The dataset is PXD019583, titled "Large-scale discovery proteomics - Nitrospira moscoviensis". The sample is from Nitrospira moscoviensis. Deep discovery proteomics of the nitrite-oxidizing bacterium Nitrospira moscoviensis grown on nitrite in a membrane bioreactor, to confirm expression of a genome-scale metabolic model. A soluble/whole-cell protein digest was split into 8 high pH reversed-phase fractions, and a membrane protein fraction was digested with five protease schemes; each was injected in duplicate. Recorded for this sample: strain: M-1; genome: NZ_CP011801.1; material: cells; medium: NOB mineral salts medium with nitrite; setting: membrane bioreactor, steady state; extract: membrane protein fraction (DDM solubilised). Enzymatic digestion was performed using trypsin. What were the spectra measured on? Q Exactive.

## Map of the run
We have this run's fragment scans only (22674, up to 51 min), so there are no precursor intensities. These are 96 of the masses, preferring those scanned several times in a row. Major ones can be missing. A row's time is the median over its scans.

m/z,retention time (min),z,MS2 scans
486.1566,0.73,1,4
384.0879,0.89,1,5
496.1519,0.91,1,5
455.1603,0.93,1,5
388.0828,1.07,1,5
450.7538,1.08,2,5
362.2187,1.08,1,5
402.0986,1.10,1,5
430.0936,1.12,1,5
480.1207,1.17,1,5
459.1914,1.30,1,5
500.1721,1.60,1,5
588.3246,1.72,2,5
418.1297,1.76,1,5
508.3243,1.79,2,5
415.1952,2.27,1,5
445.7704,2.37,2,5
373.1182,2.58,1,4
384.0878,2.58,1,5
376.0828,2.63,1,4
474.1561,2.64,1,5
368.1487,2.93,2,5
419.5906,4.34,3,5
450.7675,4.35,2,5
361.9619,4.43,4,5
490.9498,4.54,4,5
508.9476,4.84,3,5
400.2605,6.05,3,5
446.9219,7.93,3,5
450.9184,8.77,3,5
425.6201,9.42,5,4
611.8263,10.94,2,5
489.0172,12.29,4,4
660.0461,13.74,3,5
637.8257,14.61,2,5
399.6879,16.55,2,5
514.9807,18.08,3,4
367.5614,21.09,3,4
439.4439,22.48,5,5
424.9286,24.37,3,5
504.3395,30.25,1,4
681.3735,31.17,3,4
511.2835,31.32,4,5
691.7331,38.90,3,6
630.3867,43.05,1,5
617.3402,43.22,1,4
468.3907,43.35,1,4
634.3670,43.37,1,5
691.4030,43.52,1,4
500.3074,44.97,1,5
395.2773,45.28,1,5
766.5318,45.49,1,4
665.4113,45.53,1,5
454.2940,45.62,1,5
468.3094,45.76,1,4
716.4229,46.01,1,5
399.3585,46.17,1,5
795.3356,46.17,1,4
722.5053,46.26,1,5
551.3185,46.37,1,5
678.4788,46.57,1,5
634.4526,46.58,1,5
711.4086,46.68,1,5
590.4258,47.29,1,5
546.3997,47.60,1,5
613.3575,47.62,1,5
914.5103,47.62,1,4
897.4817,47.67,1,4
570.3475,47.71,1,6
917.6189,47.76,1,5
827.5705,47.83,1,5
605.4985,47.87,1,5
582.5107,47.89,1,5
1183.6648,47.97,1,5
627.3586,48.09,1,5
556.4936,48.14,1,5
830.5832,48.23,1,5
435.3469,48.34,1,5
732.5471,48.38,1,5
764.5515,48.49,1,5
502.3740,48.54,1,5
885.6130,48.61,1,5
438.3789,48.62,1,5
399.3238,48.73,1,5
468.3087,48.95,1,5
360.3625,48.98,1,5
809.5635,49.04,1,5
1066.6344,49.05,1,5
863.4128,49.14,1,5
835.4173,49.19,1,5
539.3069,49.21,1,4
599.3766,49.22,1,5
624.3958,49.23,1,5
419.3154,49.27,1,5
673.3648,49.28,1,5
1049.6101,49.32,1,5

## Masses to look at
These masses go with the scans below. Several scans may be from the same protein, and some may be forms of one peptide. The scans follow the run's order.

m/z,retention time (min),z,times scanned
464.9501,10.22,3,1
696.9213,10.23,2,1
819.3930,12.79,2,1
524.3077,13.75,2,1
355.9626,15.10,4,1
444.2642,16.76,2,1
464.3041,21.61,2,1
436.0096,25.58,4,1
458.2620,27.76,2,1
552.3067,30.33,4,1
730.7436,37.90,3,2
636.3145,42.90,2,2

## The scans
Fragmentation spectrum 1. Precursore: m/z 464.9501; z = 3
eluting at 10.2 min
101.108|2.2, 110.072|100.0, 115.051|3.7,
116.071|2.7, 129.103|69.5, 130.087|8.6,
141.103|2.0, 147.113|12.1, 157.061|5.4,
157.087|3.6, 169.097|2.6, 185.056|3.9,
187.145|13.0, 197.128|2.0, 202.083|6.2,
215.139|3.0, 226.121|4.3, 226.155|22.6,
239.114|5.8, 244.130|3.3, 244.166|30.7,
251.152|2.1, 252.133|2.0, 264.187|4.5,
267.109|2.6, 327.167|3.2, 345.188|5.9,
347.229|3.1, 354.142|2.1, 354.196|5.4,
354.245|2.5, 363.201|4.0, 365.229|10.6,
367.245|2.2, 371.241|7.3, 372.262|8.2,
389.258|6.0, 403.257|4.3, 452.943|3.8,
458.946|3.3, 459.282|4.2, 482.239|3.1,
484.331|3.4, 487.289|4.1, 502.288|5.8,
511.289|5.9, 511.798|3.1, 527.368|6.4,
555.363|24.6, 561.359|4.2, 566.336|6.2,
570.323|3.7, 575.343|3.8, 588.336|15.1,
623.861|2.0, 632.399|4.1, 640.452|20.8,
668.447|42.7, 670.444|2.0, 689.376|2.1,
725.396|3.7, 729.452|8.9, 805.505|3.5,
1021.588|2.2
Fragment annotation:
y1 +K: 147.11
y2 +P: 244.17
y3 +K: 372.26
y4 +D: 487.29
y5 +T: 588.34
y6 +H: 725.40
y6^2+: 363.20
b2 +TL: 215.14
b3 +R: 371.24
b5 +LA: 555.36
b6 +L: 668.45
b7 +H: 805.51
b7^2+: 403.26
b9 +TD: 1021.59
b9^2+: 511.29
b10^2+ +K: 575.34
y1-18: 129.10
y1-17: 130.09
y2-18: 226.16
y5-18: 570.32
y6-18^2+: 354.20
b2-18: 197.13
b9-18^2+: 502.29
b10-18^2+: 566.34
a2: 187.15
a5: 527.37
a6: 640.45
parent-18^3+: 458.95
int. HT: 239.11
int. DK: 244.13
int. LH: 251.15
int. HTD: 354.14
int. HTDK: 482.24
K immonium: 101.11
H immonium: 110.07
parent-18^3+ isotope: 459.28
Leading candidate: TLRLALHTDKPK
Confidence: 99%
From: DNA-directed RNA polymerase subunit alpha (rpoA, A0A0K2G9L2)

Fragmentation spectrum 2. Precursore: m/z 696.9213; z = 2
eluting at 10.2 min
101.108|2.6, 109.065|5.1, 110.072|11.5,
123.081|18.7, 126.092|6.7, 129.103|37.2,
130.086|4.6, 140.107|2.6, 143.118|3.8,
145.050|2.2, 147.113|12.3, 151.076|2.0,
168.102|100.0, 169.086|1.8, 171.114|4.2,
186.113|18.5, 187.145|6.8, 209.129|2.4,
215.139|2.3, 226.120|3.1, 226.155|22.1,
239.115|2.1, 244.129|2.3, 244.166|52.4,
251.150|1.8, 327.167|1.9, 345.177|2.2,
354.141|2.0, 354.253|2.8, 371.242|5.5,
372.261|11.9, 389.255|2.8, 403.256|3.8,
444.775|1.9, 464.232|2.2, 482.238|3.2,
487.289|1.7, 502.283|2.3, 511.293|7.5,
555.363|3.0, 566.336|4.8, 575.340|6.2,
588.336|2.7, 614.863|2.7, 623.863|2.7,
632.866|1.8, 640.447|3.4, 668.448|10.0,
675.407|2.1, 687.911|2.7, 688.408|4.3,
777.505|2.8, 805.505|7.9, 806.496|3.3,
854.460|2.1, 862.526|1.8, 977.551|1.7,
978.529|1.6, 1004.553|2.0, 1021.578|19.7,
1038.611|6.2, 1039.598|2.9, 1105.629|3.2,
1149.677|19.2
Same neutral mass as scan 1, at another charge and at about the same time. The peaks in common include scan 1's b9, b9^2+, b10^2+, y1, y2, y3, y4 and y5.
Fragment annotation:
y1 +K: 147.11
y2 +P: 244.17
y3 +K: 372.26
y4 +D: 487.29
y5 +T: 588.34
b2 +TL: 215.14
b3 +R: 371.24
b5 +LA: 555.36
b6 +L: 668.45
b7 +H: 805.51
b7^2+: 403.26
b9 +TD: 1021.58
b9^2+: 511.29
b10 +K: 1149.68
b10^2+: 575.34
b11^2+ +P: 623.86
y1-18: 129.10
y1-17: 130.09
y2-18: 226.16
y3-18: 354.25
b8-18^2+: 444.78
b9-17: 1004.55
b9-18^2+: 502.28
b10-18^2+: 566.34
b11-18^2+: 614.86
a2: 187.15
a6: 640.45
parent-18^2+: 687.91
parent-17^2+: 688.41
int. HT: 239.12
int. DK: 244.13
int. LH: 251.15
int. TDK-18: 327.17
int. TDK: 345.18
int. HTD: 354.14
int. HTDK: 482.24
K immonium: 101.11
H immonium: 110.07
Leading candidate: TLRLALHTDKPK
Confidence: 99%
From: DNA-directed RNA polymerase subunit alpha (rpoA, A0A0K2G9L2)

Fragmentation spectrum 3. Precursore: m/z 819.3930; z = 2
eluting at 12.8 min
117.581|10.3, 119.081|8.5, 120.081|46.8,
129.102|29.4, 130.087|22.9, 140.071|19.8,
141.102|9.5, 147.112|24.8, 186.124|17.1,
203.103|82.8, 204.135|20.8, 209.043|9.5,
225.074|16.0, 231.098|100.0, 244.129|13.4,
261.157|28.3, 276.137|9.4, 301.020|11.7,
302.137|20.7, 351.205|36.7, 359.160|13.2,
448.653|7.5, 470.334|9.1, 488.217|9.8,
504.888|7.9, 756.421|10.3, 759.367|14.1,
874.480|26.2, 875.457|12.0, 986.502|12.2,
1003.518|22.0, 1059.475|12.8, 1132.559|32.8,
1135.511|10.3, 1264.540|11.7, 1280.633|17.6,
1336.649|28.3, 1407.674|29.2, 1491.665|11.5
Fragment annotation:
y1 +K: 147.11
y2 +N: 261.16
y7: 874.48
y8 +E: 1003.52
y9 +E: 1132.56
y11 +GF: 1336.65
y12 +A: 1407.67
b2 +TE: 231.10
b3 +A: 302.14
b4 +G: 359.16
b10: 1135.51
b11 +E: 1264.54
b13 +IN: 1491.67
y1-18: 129.10
y1-17: 130.09
y2-17: 244.13
y8-17: 986.50
b5-18: 488.22
a2: 203.10
F immonium: 120.08
Leading candidate: TEAGFEESQREINK
Confidence: 99%
From: DNA-directed RNA polymerase subunit alpha (rpoA, A0A0K2G9L2)

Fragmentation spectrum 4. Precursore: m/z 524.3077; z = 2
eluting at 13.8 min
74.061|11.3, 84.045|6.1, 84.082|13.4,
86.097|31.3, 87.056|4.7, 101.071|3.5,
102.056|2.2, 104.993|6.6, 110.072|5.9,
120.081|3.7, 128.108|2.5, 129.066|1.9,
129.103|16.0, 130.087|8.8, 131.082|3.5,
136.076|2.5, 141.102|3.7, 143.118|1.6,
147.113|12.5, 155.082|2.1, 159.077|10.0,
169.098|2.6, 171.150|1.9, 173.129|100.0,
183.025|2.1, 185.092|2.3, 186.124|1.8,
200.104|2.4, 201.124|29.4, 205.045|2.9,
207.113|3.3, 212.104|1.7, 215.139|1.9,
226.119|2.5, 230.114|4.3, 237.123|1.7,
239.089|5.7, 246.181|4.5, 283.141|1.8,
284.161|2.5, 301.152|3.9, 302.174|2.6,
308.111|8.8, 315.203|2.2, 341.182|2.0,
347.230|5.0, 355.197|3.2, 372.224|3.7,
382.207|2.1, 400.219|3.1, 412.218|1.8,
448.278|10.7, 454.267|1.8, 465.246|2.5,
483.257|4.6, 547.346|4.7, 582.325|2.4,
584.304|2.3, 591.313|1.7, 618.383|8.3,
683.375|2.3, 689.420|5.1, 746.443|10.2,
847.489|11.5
Fragment annotation:
y1 +K: 147.11
y2 +V: 246.18
y3 +T: 347.23
y4 +T: 448.28
y5 +V: 547.35
y6 +A: 618.38
y7 +A: 689.42
y8 +G: 746.44
y9 +T: 847.49
b2 +SL: 201.12
b3 +T: 302.17
y1-18: 129.10
y1-17: 130.09
b3-18: 284.16
b4-18: 341.18
b5-18: 412.22
b6-18: 483.26
b7-18: 582.33
b8-18: 683.38
a2: 173.13
int. GA-28: 101.07
int. GA: 129.07
int. TG-28: 131.08
int. TG: 159.08
int. GAA: 200.10
int. TGA-18: 212.10
int. LT: 215.14
int. TGA: 230.11
int. TGAA: 301.15
T immonium: 74.06
K-17 immonium: 84.08
L/I immonium: 86.10
Leading candidate: SLTGAAVTTVK
Confidence: 99%
From: DNA-directed RNA polymerase subunit alpha (rpoA, A0A0K2G9L2)

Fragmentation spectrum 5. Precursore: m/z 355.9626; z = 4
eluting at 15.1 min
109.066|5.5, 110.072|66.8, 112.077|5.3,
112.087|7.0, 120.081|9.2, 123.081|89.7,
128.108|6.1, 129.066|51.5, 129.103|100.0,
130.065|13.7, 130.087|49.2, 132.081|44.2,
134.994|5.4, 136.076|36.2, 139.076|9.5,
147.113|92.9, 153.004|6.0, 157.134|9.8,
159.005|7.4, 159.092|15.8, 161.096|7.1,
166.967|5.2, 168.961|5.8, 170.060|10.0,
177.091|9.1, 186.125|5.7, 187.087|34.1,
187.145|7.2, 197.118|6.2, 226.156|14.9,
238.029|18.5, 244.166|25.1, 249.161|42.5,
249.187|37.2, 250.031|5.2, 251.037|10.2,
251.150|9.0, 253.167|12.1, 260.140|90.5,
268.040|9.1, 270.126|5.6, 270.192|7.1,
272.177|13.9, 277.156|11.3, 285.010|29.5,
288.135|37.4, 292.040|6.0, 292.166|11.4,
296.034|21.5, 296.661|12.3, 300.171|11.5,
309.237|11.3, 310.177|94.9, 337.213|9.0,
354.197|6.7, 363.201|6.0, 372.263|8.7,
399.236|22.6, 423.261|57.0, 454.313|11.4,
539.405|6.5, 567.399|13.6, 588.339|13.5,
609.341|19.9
Compared with scan 1, this peptide measures about 27.99 Da heavier. Shared peaks include that scan's y1, y2, y3, y5 and y6^2+. Moved by the same mass: that scan's b3 to 399.24.
Fragment annotation:
y1 +K: 147.11
y2 +P: 244.17
y3 +K: 372.26
y5 +TD: 588.34
y6^2+ +H: 363.20
b3 +(+27.99)-TLR: 399.24
y1-18: 129.10
y1-17: 130.09
y2-18: 226.16
y6-18^2+: 354.20
int. LRLA: 454.31
H immonium: 110.07
R-17 immonium: 112.09
Leading candidate: (+27.99)-TLRLALHTDKPK
Confidence: 80%
From: DNA-directed RNA polymerase subunit alpha (rpoA, A0A0K2G9L2), if the peptide is right

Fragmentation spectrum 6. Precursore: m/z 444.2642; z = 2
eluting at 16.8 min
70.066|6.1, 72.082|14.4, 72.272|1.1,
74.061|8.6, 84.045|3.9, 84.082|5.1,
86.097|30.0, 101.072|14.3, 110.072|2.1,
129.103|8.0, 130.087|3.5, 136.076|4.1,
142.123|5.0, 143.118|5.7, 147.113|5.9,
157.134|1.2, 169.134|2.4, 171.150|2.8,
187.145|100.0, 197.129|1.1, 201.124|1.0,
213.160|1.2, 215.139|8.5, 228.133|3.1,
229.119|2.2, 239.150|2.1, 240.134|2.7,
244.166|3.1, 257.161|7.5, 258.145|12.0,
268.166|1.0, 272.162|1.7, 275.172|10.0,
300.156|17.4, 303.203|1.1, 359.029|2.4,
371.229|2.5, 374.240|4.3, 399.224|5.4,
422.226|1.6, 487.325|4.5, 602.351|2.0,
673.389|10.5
Fragment annotation:
y1 +K: 147.11
y2 +Q: 275.17
y3 +V: 374.24
y4 +L: 487.33
y4^2+: 244.17
y5 +D: 602.35
y6 +A: 673.39
b2 +TI: 215.14
y1-18: 129.10
y1-17: 130.09
y2-18: 257.16
y2-17: 258.15
b2-18: 197.13
b3-18: 268.17
a1: 74.06
a2: 187.15
int. DL-28: 201.12
int. LV: 213.16
int. VQ: 228.13
int. DL: 229.12
int. IAD: 300.16
int. ADLV: 399.22
V immonium: 72.08
Q-17 immonium: 84.05
K-17 immonium: 84.08
L/I immonium: 86.10
Q immonium: 101.07
Leading candidate: TIADLVQK
Confidence: 99%
From: DNA-directed RNA polymerase subunit alpha (rpoA, A0A0K2G9L2)

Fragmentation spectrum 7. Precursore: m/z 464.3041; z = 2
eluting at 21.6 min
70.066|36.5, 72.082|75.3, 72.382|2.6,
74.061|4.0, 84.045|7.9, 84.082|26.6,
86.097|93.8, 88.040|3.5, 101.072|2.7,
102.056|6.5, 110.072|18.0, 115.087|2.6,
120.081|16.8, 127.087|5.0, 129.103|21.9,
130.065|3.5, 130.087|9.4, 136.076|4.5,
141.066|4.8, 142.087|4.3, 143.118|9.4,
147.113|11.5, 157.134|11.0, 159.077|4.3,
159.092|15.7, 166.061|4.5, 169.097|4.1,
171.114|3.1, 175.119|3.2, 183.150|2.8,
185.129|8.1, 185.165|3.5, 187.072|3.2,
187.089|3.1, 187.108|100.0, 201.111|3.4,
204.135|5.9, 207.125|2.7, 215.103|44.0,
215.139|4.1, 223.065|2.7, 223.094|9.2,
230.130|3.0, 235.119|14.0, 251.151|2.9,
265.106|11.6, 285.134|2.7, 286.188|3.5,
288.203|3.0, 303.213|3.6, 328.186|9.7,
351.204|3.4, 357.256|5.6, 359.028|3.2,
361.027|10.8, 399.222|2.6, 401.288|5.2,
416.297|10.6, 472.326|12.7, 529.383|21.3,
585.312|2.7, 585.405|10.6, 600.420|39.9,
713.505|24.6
Fragment annotation:
y1 +K: 147.11
y2 +R: 303.21
y3 +I: 416.30
y4 +L: 529.38
y5 +A: 600.42
y6 +L: 713.51
y6^2+: 357.26
b2 +DV: 215.10
b3 +L: 328.19
b4 +A: 399.22
y1-18: 129.10
y1-17: 130.09
y2-17: 286.19
a1: 88.04
a2: 187.11
int. LA-28: 157.13
int. LA: 185.13
V immonium: 72.08
K-17 immonium: 84.08
L/I immonium: 86.10
Leading candidate: DVLALIRK
Confidence: 99%
From: UDP-N-acetylenolpyruvoylglucosamine reductase (murB, A0A0K2G802)

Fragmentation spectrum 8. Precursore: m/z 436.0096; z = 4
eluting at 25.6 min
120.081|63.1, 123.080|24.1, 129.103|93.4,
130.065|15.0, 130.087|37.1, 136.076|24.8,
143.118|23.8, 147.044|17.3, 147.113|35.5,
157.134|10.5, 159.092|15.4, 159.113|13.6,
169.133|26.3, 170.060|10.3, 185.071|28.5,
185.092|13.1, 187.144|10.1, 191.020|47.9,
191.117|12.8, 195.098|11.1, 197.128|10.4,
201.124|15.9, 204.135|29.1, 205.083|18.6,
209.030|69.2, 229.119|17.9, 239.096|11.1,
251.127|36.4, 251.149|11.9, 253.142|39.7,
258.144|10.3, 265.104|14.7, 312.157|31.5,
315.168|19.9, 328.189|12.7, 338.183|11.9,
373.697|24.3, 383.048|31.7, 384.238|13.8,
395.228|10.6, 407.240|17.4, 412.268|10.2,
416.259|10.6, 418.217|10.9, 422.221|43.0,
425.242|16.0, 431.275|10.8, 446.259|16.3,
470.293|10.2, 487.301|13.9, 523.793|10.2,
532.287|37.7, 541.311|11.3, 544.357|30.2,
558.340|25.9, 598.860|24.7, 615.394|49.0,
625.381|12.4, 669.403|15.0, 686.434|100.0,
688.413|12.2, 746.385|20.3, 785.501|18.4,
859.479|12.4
Fragment annotation:
y1 +K: 147.11
y3 +RQ: 431.28
y4 +L: 544.36
y5 +A: 615.39
y6 +A: 686.43
y7 +V: 785.50
y13^3+: 487.30
b4: 395.23
b5 +H: 532.29
b6^2+ +P: 315.17
b8^2+ +VD: 422.22
y1-18: 129.10
y1-17: 130.09
y2-17: 258.14
y6-17: 669.40
int. PVD: 312.16
int. VDL: 328.19
int. SIH: 338.18
int. AALR: 412.27
int. PVDL: 425.24
Leading candidate: PPSIHPVDLVAALRQK
Confidence: 99%
From: Putative Helicase (C-terminal) (NITMOv2_2415, A0A0K2GCZ6)

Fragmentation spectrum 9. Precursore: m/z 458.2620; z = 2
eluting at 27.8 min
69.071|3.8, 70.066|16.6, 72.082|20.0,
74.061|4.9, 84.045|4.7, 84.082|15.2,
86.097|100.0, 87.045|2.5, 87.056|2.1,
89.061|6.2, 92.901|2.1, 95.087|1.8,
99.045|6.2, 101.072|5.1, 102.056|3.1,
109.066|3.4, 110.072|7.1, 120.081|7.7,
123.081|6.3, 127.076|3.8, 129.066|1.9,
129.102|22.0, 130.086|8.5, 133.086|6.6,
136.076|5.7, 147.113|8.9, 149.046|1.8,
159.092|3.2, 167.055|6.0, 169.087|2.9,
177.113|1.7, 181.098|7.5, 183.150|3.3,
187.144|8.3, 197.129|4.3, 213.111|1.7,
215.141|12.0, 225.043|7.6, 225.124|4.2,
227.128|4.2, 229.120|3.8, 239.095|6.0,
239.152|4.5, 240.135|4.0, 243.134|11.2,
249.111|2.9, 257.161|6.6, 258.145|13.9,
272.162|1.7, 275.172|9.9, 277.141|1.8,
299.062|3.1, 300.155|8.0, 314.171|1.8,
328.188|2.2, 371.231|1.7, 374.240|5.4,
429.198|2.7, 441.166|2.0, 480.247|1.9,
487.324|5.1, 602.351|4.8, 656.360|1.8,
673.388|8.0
Against scan 6, this peptide measures about 28.00 Da heavier. Recurring here: that scan's y1, y2, y3, y4, y5 and y6. Shifted by that mass: that scan's b2 to 243.13.
Fragment annotation:
y1 +K: 147.11
y2 +Q: 275.17
y3 +V: 374.24
y4 +L: 487.32
y5 +D: 602.35
y6 +A: 673.39
b2 +(+27.99)-TI: 243.13
b3 +A: 314.17
b4 +D: 429.20
y1-18: 129.10
y1-17: 130.09
y2-18: 257.16
y2-17: 258.15
y6-17: 656.36
b2-18: 225.12
a1: 102.06
a2: 215.14
int. DL: 229.12
int. IAD: 300.16
int. DLV: 328.19
V immonium: 72.08
T immonium: 74.06
Q-17 immonium: 84.05
K-17 immonium: 84.08
L/I immonium: 86.10
Q immonium: 101.07
Leading candidate: (+27.99)-TIADLVQK
Confidence: 85%
From: DNA-directed RNA polymerase subunit alpha (rpoA, A0A0K2G9L2)

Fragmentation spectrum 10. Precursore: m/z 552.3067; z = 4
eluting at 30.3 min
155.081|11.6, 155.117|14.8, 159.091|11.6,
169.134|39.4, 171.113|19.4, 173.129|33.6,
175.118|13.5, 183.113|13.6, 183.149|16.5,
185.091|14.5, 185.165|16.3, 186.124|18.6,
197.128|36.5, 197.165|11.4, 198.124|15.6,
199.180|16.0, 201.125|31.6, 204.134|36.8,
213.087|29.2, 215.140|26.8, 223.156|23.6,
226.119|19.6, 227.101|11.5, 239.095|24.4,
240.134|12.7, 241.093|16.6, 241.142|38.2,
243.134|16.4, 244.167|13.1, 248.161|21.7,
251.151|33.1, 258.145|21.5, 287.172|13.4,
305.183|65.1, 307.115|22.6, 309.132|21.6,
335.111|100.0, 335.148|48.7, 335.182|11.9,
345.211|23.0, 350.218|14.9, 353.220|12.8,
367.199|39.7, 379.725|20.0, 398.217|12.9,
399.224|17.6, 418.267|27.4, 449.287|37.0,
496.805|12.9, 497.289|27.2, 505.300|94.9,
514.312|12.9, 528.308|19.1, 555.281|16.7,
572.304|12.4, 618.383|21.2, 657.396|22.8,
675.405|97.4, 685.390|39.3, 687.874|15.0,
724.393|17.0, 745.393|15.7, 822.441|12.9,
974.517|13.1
Fragment annotation:
y2 +TK: 248.16
y3 +G: 305.18
y4 +L: 418.27
y5 +S: 505.30
y6 +L: 618.38
y7 +G: 675.41
y8 +M(+15.99): 822.44
b5: 572.30
b6 +I: 685.39
b9^2+ +KEI: 528.31
y3-18: 287.17
y4-17^2+: 201.13
y7-18: 657.40
y10-64: 974.52
b2-18: 198.12
b5-17: 555.28
int. GLS-18: 240.13
int. GLS: 258.15
Leading candidate: KSLNEIKEILSEM(+15.99)GLSLGTK
Confidence: 99%
From: DNA-directed RNA polymerase subunit alpha (rpoA, A0A0K2G9L2)

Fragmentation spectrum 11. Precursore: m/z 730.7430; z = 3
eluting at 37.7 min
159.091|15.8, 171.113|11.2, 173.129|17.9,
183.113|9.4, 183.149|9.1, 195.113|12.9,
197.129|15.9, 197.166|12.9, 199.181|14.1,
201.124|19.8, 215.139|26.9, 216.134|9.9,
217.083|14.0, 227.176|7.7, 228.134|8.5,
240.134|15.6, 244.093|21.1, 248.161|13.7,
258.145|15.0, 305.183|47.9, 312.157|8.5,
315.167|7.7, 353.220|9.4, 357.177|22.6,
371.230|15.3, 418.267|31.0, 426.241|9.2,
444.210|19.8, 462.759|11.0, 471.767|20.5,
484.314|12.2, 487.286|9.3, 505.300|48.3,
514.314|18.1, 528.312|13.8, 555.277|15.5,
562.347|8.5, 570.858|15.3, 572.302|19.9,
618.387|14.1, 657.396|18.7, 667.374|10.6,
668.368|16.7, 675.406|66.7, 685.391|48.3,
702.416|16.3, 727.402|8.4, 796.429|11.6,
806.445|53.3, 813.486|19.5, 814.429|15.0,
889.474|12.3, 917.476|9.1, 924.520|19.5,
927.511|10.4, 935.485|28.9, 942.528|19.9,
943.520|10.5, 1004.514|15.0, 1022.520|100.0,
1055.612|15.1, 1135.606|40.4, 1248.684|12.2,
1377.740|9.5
Relative to scan 10, the neutral mass is about 15.99 Da lighter. Shared peaks include scan 10's b6, b9^2+, y2, y3, y4, y5, y6 and y7. Shifted by that mass: scan 10's y8 to 806.45.
Fragment annotation:
y2 +TK: 248.16
y3 +G: 305.18
y4 +L: 418.27
y5 +S: 505.30
y6 +L: 618.39
y7 +G: 675.41
y8 +M: 806.45
y9 +E: 935.49
y10 +S: 1022.52
y11 +L: 1135.61
y12 +I: 1248.68
y13 +E: 1377.74
b2 +KS: 216.13
b5 +LNE: 572.30
b6 +I: 685.39
b7 +K: 813.49
b8 +E: 942.53
b8^2+: 471.77
b9 +I: 1055.61
b9^2+: 528.31
b17^2+: 943.52
y4-17^2+: 201.12
y5-18: 487.29
y7-18: 657.40
y9-18: 917.48
y10-18: 1004.51
b5-17: 555.28
b6-18: 667.37
b6-17: 668.37
b8-18: 924.52
b8-18^2+: 462.76
int. GL: 171.11
int. IL-28: 199.18
int. SE: 217.08
int. IL: 227.18
int. LN: 228.13
int. KE-18: 240.13
int. NE: 244.09
int. KE: 258.15
int. SLN: 315.17
int. EIK-18: 353.22
int. LNE: 357.18
int. EIK: 371.23
int. SLNE: 444.21
int. IKEI: 484.31
Leading candidate: KSLNEIKEILSEMGLSLGTK
Confidence: 99%
From: DNA-directed RNA polymerase subunit alpha (rpoA, A0A0K2G9L2)

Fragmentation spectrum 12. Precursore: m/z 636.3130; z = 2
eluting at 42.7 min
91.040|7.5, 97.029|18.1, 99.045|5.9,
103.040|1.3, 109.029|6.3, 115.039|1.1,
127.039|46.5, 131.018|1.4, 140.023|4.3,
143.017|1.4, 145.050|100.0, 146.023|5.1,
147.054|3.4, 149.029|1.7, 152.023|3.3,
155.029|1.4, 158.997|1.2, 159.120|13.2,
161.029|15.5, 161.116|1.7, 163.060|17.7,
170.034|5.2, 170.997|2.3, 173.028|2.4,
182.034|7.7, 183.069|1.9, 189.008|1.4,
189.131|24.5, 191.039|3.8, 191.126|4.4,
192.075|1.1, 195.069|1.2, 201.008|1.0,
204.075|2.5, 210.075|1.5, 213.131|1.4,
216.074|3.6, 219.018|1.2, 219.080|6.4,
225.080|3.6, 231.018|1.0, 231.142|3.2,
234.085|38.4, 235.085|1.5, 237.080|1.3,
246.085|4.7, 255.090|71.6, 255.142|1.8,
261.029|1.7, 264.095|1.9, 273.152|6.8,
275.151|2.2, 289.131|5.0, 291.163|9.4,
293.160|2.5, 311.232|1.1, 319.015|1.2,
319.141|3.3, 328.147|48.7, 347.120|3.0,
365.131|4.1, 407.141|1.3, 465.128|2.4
Fragment annotation: none made
Leading candidate: no reliable match

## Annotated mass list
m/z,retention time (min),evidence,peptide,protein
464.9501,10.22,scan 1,TLRLALHTDKPK,rpoA
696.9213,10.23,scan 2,TLRLALHTDKPK,rpoA
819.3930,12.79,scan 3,TEAGFEESQREINK,rpoA
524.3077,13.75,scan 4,SLTGAAVTTVK,rpoA
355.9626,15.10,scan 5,(+27.99)-TLRLALHTDKPK (uncertain),"rpoA, if the peptide is right"
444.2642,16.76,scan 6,TIADLVQK,rpoA
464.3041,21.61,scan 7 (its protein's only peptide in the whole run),DVLALIRK,murB (rests on one peptide)
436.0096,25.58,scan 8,PPSIHPVDLVAALRQK,Putative Helicase (C-terminal) (A0A0K2GCZ6)
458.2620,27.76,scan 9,(+27.99)-TIADLVQK,rpoA
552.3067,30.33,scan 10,KSLNEIKEILSEM(+15.99)GLSLGTK,rpoA
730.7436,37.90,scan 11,KSLNEIKEILSEMGLSLGTK,rpoA
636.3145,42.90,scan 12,not assigned,-

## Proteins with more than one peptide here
- Scans 1, 2, 3, 4, 6, 9, 10 and 11: 5 peptides of DNA-directed RNA polymerase subunit alpha (rpoA, A0A0K2G9L2). These scans cover residues 52-62, 89-100, 240-253, 279-286 and 300-319 of its 332 residues. Scan 5 may belong here too.